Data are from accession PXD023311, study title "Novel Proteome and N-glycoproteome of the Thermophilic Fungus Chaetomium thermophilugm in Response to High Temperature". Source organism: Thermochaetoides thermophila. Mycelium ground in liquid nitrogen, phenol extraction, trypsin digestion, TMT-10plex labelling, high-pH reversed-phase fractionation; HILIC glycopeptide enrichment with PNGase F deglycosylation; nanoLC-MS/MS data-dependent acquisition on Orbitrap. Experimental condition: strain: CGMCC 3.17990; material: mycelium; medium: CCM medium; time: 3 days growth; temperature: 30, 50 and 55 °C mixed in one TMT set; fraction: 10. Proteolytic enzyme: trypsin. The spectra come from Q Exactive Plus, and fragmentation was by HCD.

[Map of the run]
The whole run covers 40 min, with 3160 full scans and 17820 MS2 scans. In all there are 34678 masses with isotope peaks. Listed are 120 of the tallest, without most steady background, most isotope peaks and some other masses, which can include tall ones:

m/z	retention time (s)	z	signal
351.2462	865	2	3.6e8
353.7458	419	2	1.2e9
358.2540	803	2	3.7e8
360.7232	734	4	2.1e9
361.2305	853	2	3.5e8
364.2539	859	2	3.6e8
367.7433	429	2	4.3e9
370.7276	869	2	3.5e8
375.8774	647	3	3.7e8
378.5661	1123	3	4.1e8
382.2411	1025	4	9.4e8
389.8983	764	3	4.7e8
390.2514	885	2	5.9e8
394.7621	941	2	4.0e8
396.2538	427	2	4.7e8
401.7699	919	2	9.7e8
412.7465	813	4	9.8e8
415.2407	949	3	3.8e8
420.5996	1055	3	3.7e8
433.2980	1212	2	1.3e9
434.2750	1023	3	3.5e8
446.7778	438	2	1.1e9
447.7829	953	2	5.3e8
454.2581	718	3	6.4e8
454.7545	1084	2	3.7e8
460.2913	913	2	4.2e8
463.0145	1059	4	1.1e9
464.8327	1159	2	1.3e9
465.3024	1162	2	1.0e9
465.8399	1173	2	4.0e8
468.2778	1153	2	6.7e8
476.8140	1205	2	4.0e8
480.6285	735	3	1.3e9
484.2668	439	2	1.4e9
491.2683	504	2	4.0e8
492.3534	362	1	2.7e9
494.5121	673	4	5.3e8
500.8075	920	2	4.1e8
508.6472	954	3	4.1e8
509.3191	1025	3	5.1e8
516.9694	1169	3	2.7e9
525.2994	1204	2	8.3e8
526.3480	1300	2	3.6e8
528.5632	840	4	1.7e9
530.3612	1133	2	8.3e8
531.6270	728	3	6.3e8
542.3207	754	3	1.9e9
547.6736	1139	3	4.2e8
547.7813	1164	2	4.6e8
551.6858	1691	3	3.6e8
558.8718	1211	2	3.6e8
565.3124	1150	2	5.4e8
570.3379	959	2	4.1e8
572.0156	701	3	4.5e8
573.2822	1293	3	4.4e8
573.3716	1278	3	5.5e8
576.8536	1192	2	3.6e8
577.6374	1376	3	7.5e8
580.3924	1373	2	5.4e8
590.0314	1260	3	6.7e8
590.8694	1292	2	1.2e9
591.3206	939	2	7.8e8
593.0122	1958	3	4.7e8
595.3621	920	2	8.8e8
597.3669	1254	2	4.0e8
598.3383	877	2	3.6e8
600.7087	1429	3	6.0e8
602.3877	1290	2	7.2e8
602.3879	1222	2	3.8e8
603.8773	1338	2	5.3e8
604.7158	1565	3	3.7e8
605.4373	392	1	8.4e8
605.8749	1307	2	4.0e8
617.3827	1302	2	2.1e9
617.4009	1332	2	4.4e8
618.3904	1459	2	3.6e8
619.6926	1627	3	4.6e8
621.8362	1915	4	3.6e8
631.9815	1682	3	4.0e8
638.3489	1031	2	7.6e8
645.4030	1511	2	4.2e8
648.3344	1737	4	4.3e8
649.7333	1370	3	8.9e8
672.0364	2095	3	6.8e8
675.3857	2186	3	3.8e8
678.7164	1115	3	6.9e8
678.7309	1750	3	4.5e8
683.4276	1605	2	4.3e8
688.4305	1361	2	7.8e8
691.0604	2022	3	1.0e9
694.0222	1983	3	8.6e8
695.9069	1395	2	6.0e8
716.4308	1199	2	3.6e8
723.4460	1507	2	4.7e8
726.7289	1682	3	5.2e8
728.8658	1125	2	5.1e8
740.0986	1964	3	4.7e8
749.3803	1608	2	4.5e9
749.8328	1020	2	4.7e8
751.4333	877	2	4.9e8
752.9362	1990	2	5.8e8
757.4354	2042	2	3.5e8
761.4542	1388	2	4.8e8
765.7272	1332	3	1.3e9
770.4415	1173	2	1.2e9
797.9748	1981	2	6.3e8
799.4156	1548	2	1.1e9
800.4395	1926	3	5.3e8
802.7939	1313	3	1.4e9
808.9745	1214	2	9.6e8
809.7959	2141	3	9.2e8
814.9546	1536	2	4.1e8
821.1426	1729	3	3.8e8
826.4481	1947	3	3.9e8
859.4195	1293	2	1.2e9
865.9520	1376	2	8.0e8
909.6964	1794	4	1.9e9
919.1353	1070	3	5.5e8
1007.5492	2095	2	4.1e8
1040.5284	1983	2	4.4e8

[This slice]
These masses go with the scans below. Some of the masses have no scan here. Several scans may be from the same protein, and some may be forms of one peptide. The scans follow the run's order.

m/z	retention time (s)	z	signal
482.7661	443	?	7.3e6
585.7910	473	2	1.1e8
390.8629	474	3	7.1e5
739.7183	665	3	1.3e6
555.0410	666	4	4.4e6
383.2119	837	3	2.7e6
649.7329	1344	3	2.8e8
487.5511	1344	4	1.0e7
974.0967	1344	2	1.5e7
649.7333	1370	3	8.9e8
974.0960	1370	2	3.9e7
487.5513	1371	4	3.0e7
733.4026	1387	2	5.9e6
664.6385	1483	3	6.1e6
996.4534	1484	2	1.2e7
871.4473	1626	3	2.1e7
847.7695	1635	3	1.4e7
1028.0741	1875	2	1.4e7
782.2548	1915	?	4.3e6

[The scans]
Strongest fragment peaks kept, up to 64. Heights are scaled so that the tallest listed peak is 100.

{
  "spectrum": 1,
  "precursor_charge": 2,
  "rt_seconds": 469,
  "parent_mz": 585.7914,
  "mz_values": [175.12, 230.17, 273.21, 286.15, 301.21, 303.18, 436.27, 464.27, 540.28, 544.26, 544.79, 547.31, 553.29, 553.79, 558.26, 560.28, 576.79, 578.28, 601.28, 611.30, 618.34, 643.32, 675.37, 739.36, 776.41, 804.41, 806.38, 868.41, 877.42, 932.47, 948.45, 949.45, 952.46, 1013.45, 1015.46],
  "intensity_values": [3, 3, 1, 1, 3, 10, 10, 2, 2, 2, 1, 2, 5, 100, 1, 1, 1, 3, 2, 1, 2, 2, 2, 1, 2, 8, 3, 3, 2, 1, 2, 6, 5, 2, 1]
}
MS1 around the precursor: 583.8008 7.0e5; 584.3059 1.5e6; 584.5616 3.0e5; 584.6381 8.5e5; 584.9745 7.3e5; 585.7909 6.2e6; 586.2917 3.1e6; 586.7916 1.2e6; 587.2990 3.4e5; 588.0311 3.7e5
Marked peaks:
| m/z | ion |
|---|---|
| 175.12 | y1 |
| 303.18 | y2 |
| 560.28 | y5 |
| 301.21 | b1 |
| 464.27 | b2 |
| 611.30 | b3 |
| 739.36 | b5 |
| 868.41 | b6 |
| 286.15 | y2-NH3 |
| 643.32 | y6-CH4SO |
| 806.38 | y7-CH4SO |
| 547.31 | b3-CH4SO |
| 618.34 | b4-CH4SO |
| 675.37 | b5-CH4SO |
| 804.41 | b6-CH4SO |
| 932.47 | b7-CH4SO |
| 273.21 | a1 |
| 436.27 | a2 |
| 553.79 | prec-CH4SO 2+ |
| 576.79 | prec-H2O 2+ |
| 230.17 | tag ion |
What it could be:
#1 (tmt)-AYM(ox)AGEQR - 99%
From: NmrA-like domain-containing protein (CTHT_0072310, G0SFV9, Chaetomium thermophilum)

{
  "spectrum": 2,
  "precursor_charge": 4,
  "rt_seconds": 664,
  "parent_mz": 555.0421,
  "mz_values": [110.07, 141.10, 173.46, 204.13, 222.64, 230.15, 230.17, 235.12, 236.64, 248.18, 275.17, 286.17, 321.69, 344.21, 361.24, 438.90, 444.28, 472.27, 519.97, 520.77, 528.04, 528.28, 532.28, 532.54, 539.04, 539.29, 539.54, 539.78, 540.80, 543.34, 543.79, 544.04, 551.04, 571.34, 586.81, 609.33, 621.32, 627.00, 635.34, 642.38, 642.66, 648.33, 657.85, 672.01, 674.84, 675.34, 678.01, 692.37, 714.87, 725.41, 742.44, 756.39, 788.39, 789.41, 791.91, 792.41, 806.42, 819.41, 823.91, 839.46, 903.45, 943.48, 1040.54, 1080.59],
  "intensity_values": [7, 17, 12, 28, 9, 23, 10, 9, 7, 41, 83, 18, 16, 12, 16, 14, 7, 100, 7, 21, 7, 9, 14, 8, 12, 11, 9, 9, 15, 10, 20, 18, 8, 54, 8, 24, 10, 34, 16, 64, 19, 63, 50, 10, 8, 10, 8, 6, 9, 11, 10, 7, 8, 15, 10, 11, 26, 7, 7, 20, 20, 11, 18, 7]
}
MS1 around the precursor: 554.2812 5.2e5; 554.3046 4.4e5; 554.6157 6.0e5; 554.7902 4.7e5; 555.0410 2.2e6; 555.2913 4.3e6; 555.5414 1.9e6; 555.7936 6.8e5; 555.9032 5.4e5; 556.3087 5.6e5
Marked peaks:
| m/z | ion |
|---|---|
| 1080.59 | y7 |
| 540.80 | y7 2+ |
| 609.33 | y8 2+ |
| 657.85 | y9 2+ |
| 438.90 | y9 3+ |
| 714.87 | y10 2+ |
| 788.39 | y11 2+ |
| 823.91 | y12 2+ |
| 344.21 | b1 |
| 472.27 | b2 |
| 571.34 | b3 |
| 642.38 | b4 |
| 789.41 | b5 |
| 903.45 | b6 |
| 532.28 | y7-NH3 2+ |
| 756.39 | y11-CH4SO 2+ |
| 791.91 | y12-CH4SO 2+ |
| 725.41 | b5-CH4SO |
| 839.46 | b6-CH4SO |
| 444.28 | a2 |
| 543.34 | a3 |
| 539.04 | prec-CH4SO 4+ |
| 110.07 | imm H |
| 230.17 | tag ion |
| 539.29 | prec-CH4SO 4+ isotope |
| 792.41 | y12-CH4SO 2+ isotope |
What it could be:
#1 (tmt)-NQVAM(ox)NPHNTVFD(cam)AK(tmt) - 45%
#2 (tmt)-NQVAM(ox)NPH(cam)NTVFDAK(tmt) - 25%
#3 anything else - 30%
Positional isomers that this scan does not fully resolve.
From: Heat shock protein 70-like protein (CTHT_0007430, G0RYP6, Chaetomium thermophilum), if the peptide is right

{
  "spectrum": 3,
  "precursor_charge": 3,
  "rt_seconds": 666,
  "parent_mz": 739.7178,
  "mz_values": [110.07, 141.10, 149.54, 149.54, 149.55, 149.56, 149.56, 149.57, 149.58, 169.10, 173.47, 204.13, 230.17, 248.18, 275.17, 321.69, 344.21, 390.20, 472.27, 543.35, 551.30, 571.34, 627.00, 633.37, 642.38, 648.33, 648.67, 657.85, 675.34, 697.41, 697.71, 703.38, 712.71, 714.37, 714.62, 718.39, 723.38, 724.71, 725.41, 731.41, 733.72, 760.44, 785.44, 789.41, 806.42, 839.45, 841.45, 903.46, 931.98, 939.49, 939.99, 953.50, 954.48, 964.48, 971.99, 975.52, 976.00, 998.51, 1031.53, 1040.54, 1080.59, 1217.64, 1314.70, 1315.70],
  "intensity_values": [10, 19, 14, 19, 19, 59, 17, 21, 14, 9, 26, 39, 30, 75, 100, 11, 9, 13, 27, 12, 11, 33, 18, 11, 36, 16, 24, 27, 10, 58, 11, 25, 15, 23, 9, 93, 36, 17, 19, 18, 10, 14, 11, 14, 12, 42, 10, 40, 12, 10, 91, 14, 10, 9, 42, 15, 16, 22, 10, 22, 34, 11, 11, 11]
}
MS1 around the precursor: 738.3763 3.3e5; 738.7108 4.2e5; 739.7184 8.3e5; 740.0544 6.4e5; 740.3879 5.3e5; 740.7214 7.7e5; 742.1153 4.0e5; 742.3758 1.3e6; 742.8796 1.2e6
Marked peaks:
| m/z | ion |
|---|---|
| 1080.59 | y7 |
| 1217.64 | y8 |
| 1314.70 | y9 |
| 657.85 | y9 2+ |
| 344.21 | b1 |
| 472.27 | b2 |
| 571.34 | b3 |
| 642.38 | b4 |
| 789.41 | b5 |
| 903.46 | b6 |
| 725.41 | b5-CH4SO |
| 839.45 | b6-CH4SO |
| 543.35 | a3 |
| 718.39 | prec-CH4SO 3+ |
| 733.72 | prec-H2O 3+ |
| 110.07 | imm H |
| 230.17 | tag ion |
| 1315.70 | y9 isotope |
What it could be:
#1 (tmt)-NQVAM(ox)NPHNTVFD(cam)AK(tmt) - 60%
#2 (tmt)-NQVAM(ox)NPH(cam)NTVFDAK(tmt) - 10%
#3 anything else - 30%
Positional isomers that this scan does not fully resolve.
From: Heat shock protein 70-like protein (CTHT_0007430, G0RYP6, Chaetomium thermophilum), if the peptide is right

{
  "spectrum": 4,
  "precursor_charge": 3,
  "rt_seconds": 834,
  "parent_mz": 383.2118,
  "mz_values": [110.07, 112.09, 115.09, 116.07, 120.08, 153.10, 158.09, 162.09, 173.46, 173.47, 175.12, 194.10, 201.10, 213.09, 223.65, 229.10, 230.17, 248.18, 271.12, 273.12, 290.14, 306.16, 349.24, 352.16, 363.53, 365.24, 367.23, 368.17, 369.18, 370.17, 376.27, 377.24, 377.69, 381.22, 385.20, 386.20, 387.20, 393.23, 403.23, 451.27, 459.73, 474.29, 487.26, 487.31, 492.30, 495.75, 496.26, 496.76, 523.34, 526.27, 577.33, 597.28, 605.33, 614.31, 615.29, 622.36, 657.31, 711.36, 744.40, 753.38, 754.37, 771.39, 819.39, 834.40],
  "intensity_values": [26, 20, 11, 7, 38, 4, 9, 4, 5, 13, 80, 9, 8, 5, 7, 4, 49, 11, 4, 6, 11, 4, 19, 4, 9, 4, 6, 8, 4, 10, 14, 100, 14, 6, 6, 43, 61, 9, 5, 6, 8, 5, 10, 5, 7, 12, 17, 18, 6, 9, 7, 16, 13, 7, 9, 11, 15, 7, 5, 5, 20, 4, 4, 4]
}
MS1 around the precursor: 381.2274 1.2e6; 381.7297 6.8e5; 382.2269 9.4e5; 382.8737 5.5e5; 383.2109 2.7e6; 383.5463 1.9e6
Marked peaks:
| m/z | ion |
|---|---|
| 175.12 | y1 |
| 290.14 | y2 |
| 387.20 | y3 |
| 194.10 | y3 2+ |
| 771.39 | y6 |
| 386.20 | y6 2+ |
| 377.24 | b1 |
| 474.29 | b2 |
| 605.33 | b3 |
| 381.22 | b4 2+ |
| 487.26 | b6 2+ |
| 158.09 | y1-NH3 |
| 273.12 | y2-NH3 |
| 369.18 | y3-H2O |
| 370.17 | y3-NH3 |
| 526.27 | y4-NH3 |
| 657.31 | y5-NH3 |
| 753.38 | y6-H2O |
| 754.37 | y6-NH3 |
| 377.69 | y6-NH3 2+ |
| 744.40 | b4-NH3 |
| 349.24 | a1 |
| 577.33 | a3 |
| 201.10 | PM-CO internal |
| 213.09 | PD internal |
| 229.10 | PM internal |
| 385.20 | PMR internal |
| 597.28 | PMRPD internal |
| 112.09 | imm R-NH3 |
| 120.08 | imm F |
| 230.17 | tag ion |
What it could be:
#1 (tmt)-FPMRPDR - 99%
From: NmrA-like domain-containing protein (CTHT_0072310, G0SFV9, Chaetomium thermophilum)

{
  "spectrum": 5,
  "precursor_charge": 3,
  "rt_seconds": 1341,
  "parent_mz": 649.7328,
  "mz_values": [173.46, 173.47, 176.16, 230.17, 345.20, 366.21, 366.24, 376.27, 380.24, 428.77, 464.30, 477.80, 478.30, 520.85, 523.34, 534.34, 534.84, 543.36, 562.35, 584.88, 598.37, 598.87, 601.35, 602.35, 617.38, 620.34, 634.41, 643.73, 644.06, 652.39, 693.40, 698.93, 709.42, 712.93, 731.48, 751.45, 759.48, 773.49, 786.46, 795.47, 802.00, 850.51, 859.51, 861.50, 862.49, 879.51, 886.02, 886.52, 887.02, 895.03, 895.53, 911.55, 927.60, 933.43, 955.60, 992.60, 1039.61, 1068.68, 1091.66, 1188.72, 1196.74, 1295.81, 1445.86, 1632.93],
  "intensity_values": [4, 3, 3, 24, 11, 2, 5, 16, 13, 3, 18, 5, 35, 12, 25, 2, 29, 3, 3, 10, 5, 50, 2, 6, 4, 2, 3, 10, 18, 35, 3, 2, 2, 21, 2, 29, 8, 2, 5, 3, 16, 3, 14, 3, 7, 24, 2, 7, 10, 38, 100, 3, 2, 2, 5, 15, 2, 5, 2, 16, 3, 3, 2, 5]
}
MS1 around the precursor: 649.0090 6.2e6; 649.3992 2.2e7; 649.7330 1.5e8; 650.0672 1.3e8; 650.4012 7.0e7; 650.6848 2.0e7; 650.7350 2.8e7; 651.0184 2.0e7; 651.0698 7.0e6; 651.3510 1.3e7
Marked peaks:
| m/z | ion |
|---|---|
| 376.27 | y1 |
| 523.34 | y2 |
| 652.39 | y3 |
| 751.45 | y4 |
| 879.51 | y5 |
| 992.60 | y6 |
| 1091.66 | y7 |
| 1188.72 | y8 |
| 773.49 | y9 2+ |
| 802.00 | y10 2+ |
| 345.20 | b1 |
| 759.48 | b3 |
| 380.24 | b3 2+ |
| 428.77 | b4 2+ |
| 955.60 | b5 |
| 478.30 | b5 2+ |
| 1068.68 | b6 |
| 534.84 | b6 2+ |
| 1196.74 | b7 |
| 598.87 | b7 2+ |
| 1295.81 | b8 |
| 712.93 | b9 2+ |
| 786.46 | b10 2+ |
| 861.50 | y5-H2O |
| 862.49 | y5-NH3 |
| 731.48 | a3 |
| 927.60 | a5 |
| 643.73 | prec-H2O 3+ |
| 644.06 | prec-NH3 3+ |
| 230.17 | tag ion |
What it could be:
#1 (tmt)-N(deam)GK(tmt)PVIQVEFK(tmt) - 99%
From: Heat shock protein 70-like protein (CTHT_0007430, G0RYP6, Chaetomium thermophilum)

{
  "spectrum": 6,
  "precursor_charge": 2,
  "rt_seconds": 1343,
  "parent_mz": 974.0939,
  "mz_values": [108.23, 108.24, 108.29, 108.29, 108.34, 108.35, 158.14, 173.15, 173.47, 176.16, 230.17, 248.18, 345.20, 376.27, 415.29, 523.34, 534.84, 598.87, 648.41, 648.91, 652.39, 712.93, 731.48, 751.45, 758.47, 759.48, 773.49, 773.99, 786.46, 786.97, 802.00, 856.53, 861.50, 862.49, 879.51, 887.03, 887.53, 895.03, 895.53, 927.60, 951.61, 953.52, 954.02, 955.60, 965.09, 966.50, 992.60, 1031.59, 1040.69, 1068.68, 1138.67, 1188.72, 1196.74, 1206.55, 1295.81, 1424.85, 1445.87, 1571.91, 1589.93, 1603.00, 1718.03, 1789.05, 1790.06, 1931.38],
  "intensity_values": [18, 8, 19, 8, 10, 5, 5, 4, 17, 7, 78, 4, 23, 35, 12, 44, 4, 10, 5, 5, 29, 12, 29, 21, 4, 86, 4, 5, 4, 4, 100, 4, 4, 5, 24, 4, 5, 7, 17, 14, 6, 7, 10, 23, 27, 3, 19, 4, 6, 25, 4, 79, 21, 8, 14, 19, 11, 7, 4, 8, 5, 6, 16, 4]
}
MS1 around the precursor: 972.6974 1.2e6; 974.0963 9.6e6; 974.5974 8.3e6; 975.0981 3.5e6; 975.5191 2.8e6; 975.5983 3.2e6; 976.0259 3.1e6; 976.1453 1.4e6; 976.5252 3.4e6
Same neutral mass as scan 5, in a different charge state and at about the same time. Recurring here: scan 5's y2, y3, y4, y5, y6, y8, y9 2+ and y10 2+.
Marked peaks:
| m/z | ion |
|---|---|
| 376.27 | y1 |
| 523.34 | y2 |
| 652.39 | y3 |
| 751.45 | y4 |
| 879.51 | y5 |
| 992.60 | y6 |
| 1188.72 | y8 |
| 773.49 | y9 2+ |
| 1603.00 | y10 |
| 802.00 | y10 2+ |
| 345.20 | b1 |
| 759.48 | b3 |
| 856.53 | b4 |
| 955.60 | b5 |
| 1068.68 | b6 |
| 534.84 | b6 2+ |
| 1196.74 | b7 |
| 598.87 | b7 2+ |
| 1295.81 | b8 |
| 648.41 | b8 2+ |
| 1424.85 | b9 |
| 712.93 | b9 2+ |
| 1571.91 | b10 |
| 786.46 | b10 2+ |
| 861.50 | y5-H2O |
| 862.49 | y5-NH3 |
| 731.48 | a3 |
| 927.60 | a5 |
| 1040.69 | a6 |
| 965.09 | prec-H2O 2+ |
| 415.29 | GK(tmt) internal |
| 230.17 | tag ion |
| 648.91 | b8 2+ isotope |
| 773.99 | y9 2+ isotope |
| 786.97 | b10 2+ isotope |
What it could be:
#1 (tmt)-N(deam)GK(tmt)PVIQVEFK(tmt) - 99%
From: Heat shock protein 70-like protein (CTHT_0007430, G0RYP6, Chaetomium thermophilum)

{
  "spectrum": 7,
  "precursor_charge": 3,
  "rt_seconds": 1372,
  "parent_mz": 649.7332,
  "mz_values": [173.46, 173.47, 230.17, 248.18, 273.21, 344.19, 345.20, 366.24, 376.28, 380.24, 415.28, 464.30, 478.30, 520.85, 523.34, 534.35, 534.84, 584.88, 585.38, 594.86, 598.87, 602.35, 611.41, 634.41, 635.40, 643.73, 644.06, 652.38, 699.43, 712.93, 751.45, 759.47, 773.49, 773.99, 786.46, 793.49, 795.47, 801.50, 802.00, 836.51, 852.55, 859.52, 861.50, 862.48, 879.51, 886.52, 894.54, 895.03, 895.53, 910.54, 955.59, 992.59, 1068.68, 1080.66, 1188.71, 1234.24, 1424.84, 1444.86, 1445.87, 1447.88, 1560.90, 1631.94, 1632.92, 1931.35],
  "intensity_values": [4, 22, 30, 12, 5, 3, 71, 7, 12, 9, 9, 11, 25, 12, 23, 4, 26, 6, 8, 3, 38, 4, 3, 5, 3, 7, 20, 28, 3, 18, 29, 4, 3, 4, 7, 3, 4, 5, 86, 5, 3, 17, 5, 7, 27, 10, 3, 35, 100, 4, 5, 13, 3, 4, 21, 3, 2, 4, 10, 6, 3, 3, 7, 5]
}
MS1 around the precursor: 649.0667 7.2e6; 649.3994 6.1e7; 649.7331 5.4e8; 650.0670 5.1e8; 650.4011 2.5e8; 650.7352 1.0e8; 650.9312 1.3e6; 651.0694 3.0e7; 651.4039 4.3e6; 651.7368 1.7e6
Same precursor as scan 5. Shared peaks include that scan's y2, y3, y4, y5, y6, y8, y9 2+ and y10 2+.
Marked peaks:
| m/z | ion |
|---|---|
| 376.28 | y1 |
| 523.34 | y2 |
| 652.38 | y3 |
| 751.45 | y4 |
| 879.51 | y5 |
| 992.59 | y6 |
| 1188.71 | y8 |
| 594.86 | y8 2+ |
| 773.49 | y9 2+ |
| 802.00 | y10 2+ |
| 345.20 | b1 |
| 759.47 | b3 |
| 380.24 | b3 2+ |
| 955.59 | b5 |
| 478.30 | b5 2+ |
| 1068.68 | b6 |
| 534.84 | b6 2+ |
| 598.87 | b7 2+ |
| 1424.84 | b9 |
| 712.93 | b9 2+ |
| 786.46 | b10 2+ |
| 861.50 | y5-H2O |
| 862.48 | y5-NH3 |
| 793.49 | y10-NH3 2+ |
| 643.73 | prec-H2O 3+ |
| 644.06 | prec-NH3 3+ |
| 415.28 | GK(tmt) internal |
| 611.41 | GK(tmt)PV internal |
| 230.17 | tag ion |
| 773.99 | y9 2+ isotope |
What it could be:
#1 (tmt)-N(deam)GK(tmt)PVIQVEFK(tmt) - 99%
From: Heat shock protein 70-like protein (CTHT_0007430, G0RYP6, Chaetomium thermophilum)

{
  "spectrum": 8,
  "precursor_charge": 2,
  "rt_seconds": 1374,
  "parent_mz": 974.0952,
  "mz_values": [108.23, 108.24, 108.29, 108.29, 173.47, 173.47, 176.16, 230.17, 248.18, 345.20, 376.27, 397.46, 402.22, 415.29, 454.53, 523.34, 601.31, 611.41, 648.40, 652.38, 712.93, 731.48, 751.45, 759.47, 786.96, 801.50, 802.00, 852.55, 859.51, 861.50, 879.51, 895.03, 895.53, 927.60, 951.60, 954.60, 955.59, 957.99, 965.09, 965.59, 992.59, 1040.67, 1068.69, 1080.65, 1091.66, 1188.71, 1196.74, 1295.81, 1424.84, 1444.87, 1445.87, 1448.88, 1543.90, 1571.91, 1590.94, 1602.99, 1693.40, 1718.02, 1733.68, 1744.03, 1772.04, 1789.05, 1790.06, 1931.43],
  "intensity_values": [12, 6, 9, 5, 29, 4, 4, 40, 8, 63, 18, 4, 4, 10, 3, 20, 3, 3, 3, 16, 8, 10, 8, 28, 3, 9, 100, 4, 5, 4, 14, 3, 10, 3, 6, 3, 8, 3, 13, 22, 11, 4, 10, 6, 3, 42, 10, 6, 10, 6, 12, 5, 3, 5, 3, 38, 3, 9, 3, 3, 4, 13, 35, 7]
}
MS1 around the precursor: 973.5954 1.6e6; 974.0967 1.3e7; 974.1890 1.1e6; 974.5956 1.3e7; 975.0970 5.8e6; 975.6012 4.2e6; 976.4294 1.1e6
Same neutral mass as scan 5, in a different charge state. The peaks in common include that scan's y2, y3, y4, y5, y6, y7, y8 and y10 2+.
Marked peaks:
| m/z | ion |
|---|---|
| 376.27 | y1 |
| 523.34 | y2 |
| 652.38 | y3 |
| 751.45 | y4 |
| 879.51 | y5 |
| 992.59 | y6 |
| 1091.66 | y7 |
| 1188.71 | y8 |
| 1602.99 | y10 |
| 802.00 | y10 2+ |
| 345.20 | b1 |
| 402.22 | b2 |
| 759.47 | b3 |
| 955.59 | b5 |
| 1068.69 | b6 |
| 1196.74 | b7 |
| 1295.81 | b8 |
| 648.40 | b8 2+ |
| 1424.84 | b9 |
| 712.93 | b9 2+ |
| 1571.91 | b10 |
| 861.50 | y5-H2O |
| 731.48 | a3 |
| 927.60 | a5 |
| 965.09 | prec-H2O 2+ |
| 415.29 | GK(tmt) internal |
| 611.41 | GK(tmt)PV internal |
| 230.17 | tag ion |
| 965.59 | prec-H2O 2+ isotope |
What it could be:
#1 (tmt)-N(deam)GK(tmt)PVIQVEFK(tmt) - 99%
From: Heat shock protein 70-like protein (CTHT_0007430, G0RYP6, Chaetomium thermophilum)

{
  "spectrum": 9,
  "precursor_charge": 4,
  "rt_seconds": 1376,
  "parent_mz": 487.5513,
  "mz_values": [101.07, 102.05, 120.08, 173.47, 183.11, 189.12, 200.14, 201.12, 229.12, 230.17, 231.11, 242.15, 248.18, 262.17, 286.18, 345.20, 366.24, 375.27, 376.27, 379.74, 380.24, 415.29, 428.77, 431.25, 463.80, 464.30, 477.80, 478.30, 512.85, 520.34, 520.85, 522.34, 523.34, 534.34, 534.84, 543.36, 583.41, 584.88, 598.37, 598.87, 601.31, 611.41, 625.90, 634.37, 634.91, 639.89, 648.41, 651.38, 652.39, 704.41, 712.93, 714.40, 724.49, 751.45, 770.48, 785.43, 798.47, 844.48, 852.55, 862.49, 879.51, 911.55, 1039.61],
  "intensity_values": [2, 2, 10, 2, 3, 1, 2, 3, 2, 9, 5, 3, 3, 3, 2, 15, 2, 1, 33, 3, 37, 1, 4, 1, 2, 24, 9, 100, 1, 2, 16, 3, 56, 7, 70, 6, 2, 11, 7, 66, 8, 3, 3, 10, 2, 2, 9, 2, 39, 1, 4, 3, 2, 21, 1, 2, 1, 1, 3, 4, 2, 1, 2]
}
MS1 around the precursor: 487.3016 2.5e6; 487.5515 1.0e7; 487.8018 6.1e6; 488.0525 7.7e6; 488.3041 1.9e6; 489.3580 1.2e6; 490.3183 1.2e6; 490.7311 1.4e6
The same neutral mass as scan 8, at another charge and at about the same time. Shared peaks include scan 8's b1, b8 2+, b9 2+, y1, y2, y3, y4 and y5.
Marked peaks:
| m/z | ion |
|---|---|
| 376.27 | y1 |
| 523.34 | y2 |
| 262.17 | y2 2+ |
| 652.39 | y3 |
| 751.45 | y4 |
| 879.51 | y5 |
| 345.20 | b1 |
| 380.24 | b3 2+ |
| 428.77 | b4 2+ |
| 478.30 | b5 2+ |
| 534.84 | b6 2+ |
| 598.87 | b7 2+ |
| 648.41 | b8 2+ |
| 712.93 | b9 2+ |
| 634.37 | y3-H2O |
| 862.49 | y5-NH3 |
| 431.25 | y5-H2O 2+ |
| 639.89 | b8-NH3 2+ |
| 704.41 | b9-NH3 2+ |
| 201.12 | VE-CO internal |
| 229.12 | VE internal |
| 242.15 | IQ internal |
| 415.29 | GK(tmt) internal |
| 611.41 | GK(tmt)PV internal |
| 101.07 | imm Q |
| 102.05 | imm E |
| 120.08 | imm F |
| 230.17 | tag ion |
What it could be:
#1 (tmt)-N(deam)GK(tmt)PVIQVEFK(tmt) - 99%
From: Heat shock protein 70-like protein (CTHT_0007430, G0RYP6, Chaetomium thermophilum)

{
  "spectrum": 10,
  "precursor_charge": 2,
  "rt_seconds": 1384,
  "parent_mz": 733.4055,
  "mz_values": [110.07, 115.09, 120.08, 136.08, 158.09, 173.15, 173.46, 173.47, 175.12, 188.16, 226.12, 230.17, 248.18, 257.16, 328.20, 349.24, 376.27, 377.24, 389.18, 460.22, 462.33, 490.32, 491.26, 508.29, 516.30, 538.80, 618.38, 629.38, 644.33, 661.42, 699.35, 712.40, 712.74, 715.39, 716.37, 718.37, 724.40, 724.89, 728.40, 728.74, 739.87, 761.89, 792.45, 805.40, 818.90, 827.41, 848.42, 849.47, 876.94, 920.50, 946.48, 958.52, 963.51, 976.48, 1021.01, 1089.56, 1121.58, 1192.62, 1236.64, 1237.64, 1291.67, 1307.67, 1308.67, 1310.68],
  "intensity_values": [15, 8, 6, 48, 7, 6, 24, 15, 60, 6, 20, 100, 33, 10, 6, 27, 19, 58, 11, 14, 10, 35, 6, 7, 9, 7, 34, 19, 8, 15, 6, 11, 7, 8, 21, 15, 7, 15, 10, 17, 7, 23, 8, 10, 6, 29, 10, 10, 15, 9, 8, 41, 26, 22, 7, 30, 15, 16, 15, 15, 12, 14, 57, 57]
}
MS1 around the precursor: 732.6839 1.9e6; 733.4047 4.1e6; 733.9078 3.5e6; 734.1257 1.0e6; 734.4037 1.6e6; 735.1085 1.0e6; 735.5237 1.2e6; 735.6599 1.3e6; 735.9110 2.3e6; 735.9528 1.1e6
Marked peaks:
| m/z | ion |
|---|---|
| 175.12 | y1 |
| 508.29 | y4 |
| 848.42 | y7 |
| 976.48 | y8 |
| 1089.56 | y9 |
| 377.24 | b1 |
| 490.32 | b2 |
| 618.38 | b3 |
| 958.52 | b6 |
| 1121.58 | b7 |
| 1192.62 | b8 |
| 1291.67 | b9 |
| 158.09 | y1-NH3 |
| 257.16 | y2-NH3 |
| 328.20 | y3-NH3 |
| 491.26 | y4-NH3 |
| 716.37 | b4-NH3 |
| 349.24 | a1 |
| 462.33 | a2 |
| 724.40 | prec-H2O 2+ |
| 724.89 | prec-NH3 2+ |
| 226.12 | PQ internal |
| 389.18 | PQY internal |
| 460.22 | PQYA internal |
| 120.08 | imm F |
| 136.08 | imm Y |
| 230.17 | tag ion |
What it could be:
#1 (tmt)-FLQDPQYAVR - 99%
From: NmrA-like domain-containing protein (CTHT_0072310, G0SFV9, Chaetomium thermophilum)

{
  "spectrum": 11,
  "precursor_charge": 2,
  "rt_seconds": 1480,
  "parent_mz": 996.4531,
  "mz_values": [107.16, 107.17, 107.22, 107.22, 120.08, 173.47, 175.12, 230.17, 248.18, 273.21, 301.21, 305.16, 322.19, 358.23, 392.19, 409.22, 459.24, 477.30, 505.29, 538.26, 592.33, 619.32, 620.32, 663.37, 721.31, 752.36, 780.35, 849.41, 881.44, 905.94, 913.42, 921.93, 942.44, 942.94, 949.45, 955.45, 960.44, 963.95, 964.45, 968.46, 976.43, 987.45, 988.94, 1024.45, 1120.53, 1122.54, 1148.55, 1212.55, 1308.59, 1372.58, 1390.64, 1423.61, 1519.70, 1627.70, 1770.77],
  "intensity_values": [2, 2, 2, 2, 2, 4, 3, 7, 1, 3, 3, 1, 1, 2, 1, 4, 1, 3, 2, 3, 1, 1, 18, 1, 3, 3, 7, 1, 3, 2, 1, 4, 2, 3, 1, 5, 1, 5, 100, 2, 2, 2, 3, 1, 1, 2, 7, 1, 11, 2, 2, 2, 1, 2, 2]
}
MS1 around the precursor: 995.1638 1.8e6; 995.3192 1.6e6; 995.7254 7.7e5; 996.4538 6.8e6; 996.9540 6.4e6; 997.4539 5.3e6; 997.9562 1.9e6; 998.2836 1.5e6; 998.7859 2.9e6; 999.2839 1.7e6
Marked peaks:
| m/z | ion |
|---|---|
| 175.12 | y1 |
| 322.19 | y2 |
| 409.22 | y3 |
| 538.26 | y4 |
| 881.44 | y7 |
| 968.46 | y8 |
| 1212.55 | y10 |
| 1372.58 | y11 |
| 301.21 | b1 |
| 358.23 | b2 |
| 505.29 | b3 |
| 620.32 | b4 |
| 780.35 | b5 |
| 1024.45 | b7 |
| 305.16 | y2-NH3 |
| 392.19 | y3-NH3 |
| 1148.55 | y10-CH4SO |
| 1308.59 | y11-CH4SO |
| 1423.61 | y12-CH4SO |
| 1627.70 | y14-CH4SO |
| 960.44 | b7-CH4SO |
| 1390.64 | b11-CH4SO |
| 273.21 | a1 |
| 477.30 | a3 |
| 752.36 | a5 |
| 964.45 | prec-CH4SO 2+ |
| 987.45 | prec-H2O 2+ |
| 120.08 | imm F |
| 230.17 | tag ion |
What it could be:
#1 (tmt)-AGFDC(cam)PM(ox)STLEESFR - 99%
From: NmrA-like domain-containing protein (CTHT_0072310, G0SFV9, Chaetomium thermophilum)

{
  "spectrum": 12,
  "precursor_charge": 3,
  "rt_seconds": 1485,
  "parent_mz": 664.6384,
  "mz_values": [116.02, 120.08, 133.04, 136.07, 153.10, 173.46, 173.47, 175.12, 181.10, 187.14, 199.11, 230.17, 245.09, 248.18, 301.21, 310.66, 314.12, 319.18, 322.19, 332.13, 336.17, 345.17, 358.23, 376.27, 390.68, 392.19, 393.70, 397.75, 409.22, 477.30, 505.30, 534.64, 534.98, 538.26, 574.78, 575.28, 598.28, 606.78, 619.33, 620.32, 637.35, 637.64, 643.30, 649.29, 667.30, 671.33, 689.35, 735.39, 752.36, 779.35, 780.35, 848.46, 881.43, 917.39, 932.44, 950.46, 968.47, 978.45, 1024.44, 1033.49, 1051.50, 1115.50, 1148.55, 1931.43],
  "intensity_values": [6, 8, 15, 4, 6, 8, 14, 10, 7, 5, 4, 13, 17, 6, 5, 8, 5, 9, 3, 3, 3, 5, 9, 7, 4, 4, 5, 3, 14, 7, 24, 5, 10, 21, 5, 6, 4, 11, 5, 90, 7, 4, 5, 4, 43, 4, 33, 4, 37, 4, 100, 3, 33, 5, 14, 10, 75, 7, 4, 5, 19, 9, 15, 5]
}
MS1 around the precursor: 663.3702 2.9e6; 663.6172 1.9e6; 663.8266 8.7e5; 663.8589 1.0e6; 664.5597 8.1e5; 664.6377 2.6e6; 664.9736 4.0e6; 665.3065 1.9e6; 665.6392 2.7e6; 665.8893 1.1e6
The same neutral mass as scan 11, at another charge and at about the same time. The peaks in common include that scan's b5, b7, y1, y2, y3, y4, y7 and y8.
Marked peaks:
| m/z | ion |
|---|---|
| 175.12 | y1 |
| 322.19 | y2 |
| 409.22 | y3 |
| 538.26 | y4 |
| 667.30 | y5 |
| 881.43 | y7 |
| 968.47 | y8 |
| 1115.50 | y9 |
| 606.78 | y10 2+ |
| 301.21 | b1 |
| 358.23 | b2 |
| 505.30 | b3 |
| 620.32 | b4 |
| 780.35 | b5 |
| 1024.44 | b7 |
| 392.19 | y3-NH3 |
| 649.29 | y5-H2O |
| 950.46 | y8-H2O |
| 1051.50 | y9-CH4SO |
| 1148.55 | y10-CH4SO |
| 574.78 | y10-CH4SO 2+ |
| 477.30 | a3 |
| 752.36 | a5 |
| 643.30 | prec-CH4SO 3+ |
| 245.09 | PM(ox) internal |
| 314.12 | PM(ox)S-H2O internal |
| 332.13 | PM(ox)S internal |
| 120.08 | imm F |
| 133.04 | imm C(cam) |
| 230.17 | tag ion |
| 575.28 | y10-CH4SO 2+ isotope |
What it could be:
#1 (tmt)-AGFDC(cam)PM(ox)STLEESFR - 99%
From: NmrA-like domain-containing protein (CTHT_0072310, G0SFV9, Chaetomium thermophilum)

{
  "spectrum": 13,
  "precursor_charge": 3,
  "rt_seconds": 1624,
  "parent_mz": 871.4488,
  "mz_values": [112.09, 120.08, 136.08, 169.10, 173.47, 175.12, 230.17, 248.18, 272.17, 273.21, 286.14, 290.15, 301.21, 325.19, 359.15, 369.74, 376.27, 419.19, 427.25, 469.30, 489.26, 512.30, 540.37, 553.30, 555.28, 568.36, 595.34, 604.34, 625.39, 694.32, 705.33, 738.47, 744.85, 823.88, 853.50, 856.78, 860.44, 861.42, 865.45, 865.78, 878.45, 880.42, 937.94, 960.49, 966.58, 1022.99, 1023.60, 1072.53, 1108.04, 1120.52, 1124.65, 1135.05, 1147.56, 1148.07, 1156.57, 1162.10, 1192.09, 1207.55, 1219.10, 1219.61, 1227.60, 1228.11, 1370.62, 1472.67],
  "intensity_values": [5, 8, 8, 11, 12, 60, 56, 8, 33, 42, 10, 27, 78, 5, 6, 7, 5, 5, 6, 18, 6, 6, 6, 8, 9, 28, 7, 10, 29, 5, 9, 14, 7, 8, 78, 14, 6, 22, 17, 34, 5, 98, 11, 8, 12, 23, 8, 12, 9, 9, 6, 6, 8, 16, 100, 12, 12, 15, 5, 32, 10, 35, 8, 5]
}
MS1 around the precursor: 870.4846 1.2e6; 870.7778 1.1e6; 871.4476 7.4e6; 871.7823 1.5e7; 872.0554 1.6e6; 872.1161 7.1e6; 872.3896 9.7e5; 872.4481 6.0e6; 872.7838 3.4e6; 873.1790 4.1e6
Marked peaks:
| m/z | ion |
|---|---|
| 175.12 | y1 |
| 290.15 | y2 |
| 419.19 | y3 |
| 878.45 | y7 |
| 489.26 | y8 2+ |
| 694.32 | y11 2+ |
| 744.85 | y12 2+ |
| 823.88 | y14 2+ |
| 880.42 | y15 2+ |
| 937.94 | y16 2+ |
| 1022.99 | y18 2+ |
| 1072.53 | y19 2+ |
| 1108.04 | y20 2+ |
| 1156.57 | y21 2+ |
| 301.21 | b1 |
| 469.30 | b3 |
| 568.36 | b4 |
| 625.39 | b5 |
| 738.47 | b6 |
| 853.50 | b7 |
| 966.58 | b8 |
| 1023.60 | b9 |
| 1124.65 | b10 |
| 1162.10 | b20 2+ |
| 1219.61 | b21 2+ |
| 705.33 | y5-NH3 |
| 860.44 | y7-H2O |
| 861.42 | y7-NH3 |
| 960.49 | y8-NH3 |
| 1120.52 | y9-NH3 |
| 1207.55 | y10-NH3 |
| 1370.62 | y11-NH3 |
| 1147.56 | y21-H2O 2+ |
| 273.21 | a1 |
| 540.37 | a4 |
| 865.45 | prec-H2O 3+ |
| 865.78 | prec-NH3 3+ |
| 169.10 | PA internal |
| 286.14 | GID internal |
| 325.19 | PAVG internal |
| 553.30 | PAVGID internal |
| 112.09 | imm R-NH3 |
| 120.08 | imm F |
| 136.08 | imm Y |
| 230.17 | tag ion |
| 1148.07 | y21-H2O 2+ isotope |
What it could be:
#1 (tmt)-APAVGIDLGTTYSC(cam)VGVFREDR - 99%
From: Heat shock protein 70-like protein (CTHT_0007430, G0RYP6, Chaetomium thermophilum)

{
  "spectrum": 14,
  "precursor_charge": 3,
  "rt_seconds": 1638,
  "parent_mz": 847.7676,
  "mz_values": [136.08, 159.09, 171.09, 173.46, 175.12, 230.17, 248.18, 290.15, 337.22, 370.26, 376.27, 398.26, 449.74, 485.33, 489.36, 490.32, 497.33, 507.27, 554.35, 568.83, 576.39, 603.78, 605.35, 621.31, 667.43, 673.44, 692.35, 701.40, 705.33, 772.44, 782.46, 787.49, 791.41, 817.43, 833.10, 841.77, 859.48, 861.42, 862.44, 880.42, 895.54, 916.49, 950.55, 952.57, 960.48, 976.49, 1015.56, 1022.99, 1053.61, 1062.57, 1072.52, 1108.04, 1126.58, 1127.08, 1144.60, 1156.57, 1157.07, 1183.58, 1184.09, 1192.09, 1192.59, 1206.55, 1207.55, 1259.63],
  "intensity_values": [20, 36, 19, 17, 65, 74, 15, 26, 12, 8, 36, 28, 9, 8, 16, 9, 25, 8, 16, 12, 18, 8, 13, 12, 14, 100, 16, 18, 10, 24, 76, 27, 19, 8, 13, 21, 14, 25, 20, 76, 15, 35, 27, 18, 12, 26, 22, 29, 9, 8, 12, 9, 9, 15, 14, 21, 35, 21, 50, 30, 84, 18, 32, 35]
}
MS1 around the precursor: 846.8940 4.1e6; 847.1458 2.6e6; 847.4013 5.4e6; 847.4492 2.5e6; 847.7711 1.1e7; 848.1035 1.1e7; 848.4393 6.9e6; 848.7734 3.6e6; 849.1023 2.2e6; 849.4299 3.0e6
Relative to scan 13, this peptide measures about 71.04 Da lighter. The peaks in common include scan 13's y1, y2, y15 2+, y18 2+, y19 2+ and y20 2+. Moved by the same mass: scan 13's b3 to 398.26 (b2 here), b4 to 497.33 (b3 here), b5 to 554.35 (b4 here), b6 to 667.43 (b5 here), b7 to 782.46 (b6 here).
Marked peaks:
| m/z | ion |
|---|---|
| 175.12 | y1 |
| 290.15 | y2 |
| 880.42 | y15 2+ |
| 1022.99 | y18 2+ |
| 1072.52 | y19 2+ |
| 1108.04 | y20 2+ |
| 398.26 | b2 |
| 497.33 | b3 |
| 554.35 | b4 |
| 667.43 | b5 |
| 782.46 | b6 |
| 895.54 | b7 |
| 952.57 | b8 |
| 1053.61 | b9 |
| 1126.58 | b19 2+ |
| 1184.09 | b20 2+ |
| 705.33 | y5-NH3 |
| 861.42 | y7-NH3 |
| 960.48 | y8-NH3 |
| 1207.55 | y10-NH3 |
| 370.26 | a2 |
| 841.77 | prec-H2O 3+ |
| 136.08 | imm Y |
| 230.17 | tag ion |
| 1127.08 | b19 2+ isotope |
What it could be:
#1 (tmt)-PAVGIDLGTTYSC(cam)VGVFREDR - 99%
From: Heat shock protein 70-like protein (CTHT_0007430, G0RYP6, Chaetomium thermophilum)

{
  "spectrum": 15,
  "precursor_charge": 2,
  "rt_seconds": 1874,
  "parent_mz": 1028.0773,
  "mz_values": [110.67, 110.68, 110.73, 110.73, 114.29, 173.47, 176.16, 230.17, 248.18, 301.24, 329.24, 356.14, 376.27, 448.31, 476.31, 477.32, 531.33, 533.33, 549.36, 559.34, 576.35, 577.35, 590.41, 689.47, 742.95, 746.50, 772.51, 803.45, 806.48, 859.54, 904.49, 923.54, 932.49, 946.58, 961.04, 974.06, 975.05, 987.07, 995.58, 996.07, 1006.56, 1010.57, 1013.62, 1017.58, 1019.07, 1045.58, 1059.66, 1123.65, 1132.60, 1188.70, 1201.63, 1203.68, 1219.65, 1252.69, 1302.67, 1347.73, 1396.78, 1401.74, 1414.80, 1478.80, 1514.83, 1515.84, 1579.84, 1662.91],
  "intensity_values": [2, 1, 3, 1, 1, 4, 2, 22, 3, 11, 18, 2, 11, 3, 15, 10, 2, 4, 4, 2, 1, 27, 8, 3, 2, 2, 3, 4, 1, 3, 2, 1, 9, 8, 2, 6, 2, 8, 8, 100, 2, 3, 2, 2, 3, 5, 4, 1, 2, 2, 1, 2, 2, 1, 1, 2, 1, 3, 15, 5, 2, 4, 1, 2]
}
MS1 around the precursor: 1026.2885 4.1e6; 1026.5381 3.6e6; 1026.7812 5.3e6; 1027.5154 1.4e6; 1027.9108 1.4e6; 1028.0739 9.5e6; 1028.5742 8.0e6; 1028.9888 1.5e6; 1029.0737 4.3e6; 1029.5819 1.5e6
Marked peaks:
| m/z | ion |
|---|---|
| 376.27 | y1 |
| 477.32 | y2 |
| 590.41 | y3 |
| 689.47 | y4 |
| 923.54 | y6 |
| 1010.57 | y7 |
| 1123.65 | y8 |
| 1252.69 | y9 |
| 1478.80 | y11 |
| 1579.84 | y12 |
| 329.24 | b1 |
| 476.31 | b2 |
| 577.35 | b3 |
| 803.45 | b5 |
| 932.49 | b6 |
| 1045.58 | b7 |
| 1132.60 | b8 |
| 772.51 | y5-CH4SO |
| 859.54 | y6-CH4SO |
| 946.58 | y7-CH4SO |
| 1059.66 | y8-CH4SO |
| 1188.70 | y9-CH4SO |
| 1414.80 | y11-CH4SO |
| 1515.84 | y12-CH4SO |
| 1662.91 | y13-CH4SO |
| 559.34 | b3-H2O |
| 1201.63 | b9-H2O |
| 1302.67 | b10-CH4SO |
| 1401.74 | b11-CH4SO |
| 1514.83 | b12-CH4SO |
| 301.24 | a1 |
| 448.31 | a2 |
| 549.36 | a3 |
| 904.49 | a6 |
| 1017.58 | a7 |
| 996.07 | prec-CH4SO 2+ |
| 1019.07 | prec-H2O 2+ |
| 356.14 | PEE internal |
| 230.17 | tag ion |
What it could be:
#1 (tmt)-VFTPEEISSM(ox)VLTK(tmt) - 99%
From: Heat shock protein 70-like protein (CTHT_0007430, G0RYP6, Chaetomium thermophilum)

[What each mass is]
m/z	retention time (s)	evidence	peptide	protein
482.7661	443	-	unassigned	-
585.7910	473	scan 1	(tmt)-AYM(ox)AGEQR	NmrA-like domain-containing protein (G0SFV9)
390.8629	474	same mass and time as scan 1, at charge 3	(tmt)-AYM(ox)AGEQR	NmrA-like domain-containing protein (G0SFV9)
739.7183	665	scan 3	(tmt)-NQVAM(ox)NPHNTVFD(cam)AK(tmt) (uncertain)	Heat shock protein 70-like protein (G0RYP6), if the peptide is right
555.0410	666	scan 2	(tmt)-NQVAM(ox)NPHNTVFD(cam)AK(tmt) (only a guess)	Heat shock protein 70-like protein (G0RYP6), if the peptide is right
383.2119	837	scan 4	(tmt)-FPMRPDR	NmrA-like domain-containing protein (G0SFV9)
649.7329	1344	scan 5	(tmt)-N(deam)GK(tmt)PVIQVEFK(tmt)	Heat shock protein 70-like protein (G0RYP6)
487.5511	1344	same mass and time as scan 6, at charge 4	(tmt)-N(deam)GK(tmt)PVIQVEFK(tmt)	Heat shock protein 70-like protein (G0RYP6)
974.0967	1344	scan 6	(tmt)-N(deam)GK(tmt)PVIQVEFK(tmt)	Heat shock protein 70-like protein (G0RYP6)
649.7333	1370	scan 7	(tmt)-N(deam)GK(tmt)PVIQVEFK(tmt)	Heat shock protein 70-like protein (G0RYP6)
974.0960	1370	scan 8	(tmt)-N(deam)GK(tmt)PVIQVEFK(tmt)	Heat shock protein 70-like protein (G0RYP6)
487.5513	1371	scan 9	(tmt)-N(deam)GK(tmt)PVIQVEFK(tmt)	Heat shock protein 70-like protein (G0RYP6)
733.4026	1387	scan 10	(tmt)-FLQDPQYAVR	NmrA-like domain-containing protein (G0SFV9)
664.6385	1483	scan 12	(tmt)-AGFDC(cam)PM(ox)STLEESFR	NmrA-like domain-containing protein (G0SFV9)
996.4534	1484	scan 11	(tmt)-AGFDC(cam)PM(ox)STLEESFR	NmrA-like domain-containing protein (G0SFV9)
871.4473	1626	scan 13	(tmt)-APAVGIDLGTTYSC(cam)VGVFREDR	Heat shock protein 70-like protein (G0RYP6)
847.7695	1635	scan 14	(tmt)-PAVGIDLGTTYSC(cam)VGVFREDR	Heat shock protein 70-like protein (G0RYP6)
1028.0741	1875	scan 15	(tmt)-VFTPEEISSM(ox)VLTK(tmt)	Heat shock protein 70-like protein (G0RYP6)
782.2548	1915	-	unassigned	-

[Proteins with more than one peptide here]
- Scans 1, 4, 10, 11 and 12: 4 peptides of NmrA-like domain-containing protein (CTHT_0072310, G0SFV9, Chaetomium thermophilum). These scans cover residues 30-39, 221-227, 253-260 and 327-341 of its 356 residues.
- Scans 5, 6, 7, 8, 9, 13, 14 and 15: 4 peptides of Heat shock protein 70-like protein (CTHT_0007430, G0RYP6, Chaetomium thermophilum). These scans cover residues 2-23, 96-106 and 111-124 of its 649 residues. Scans 2 and 3 may belong here too.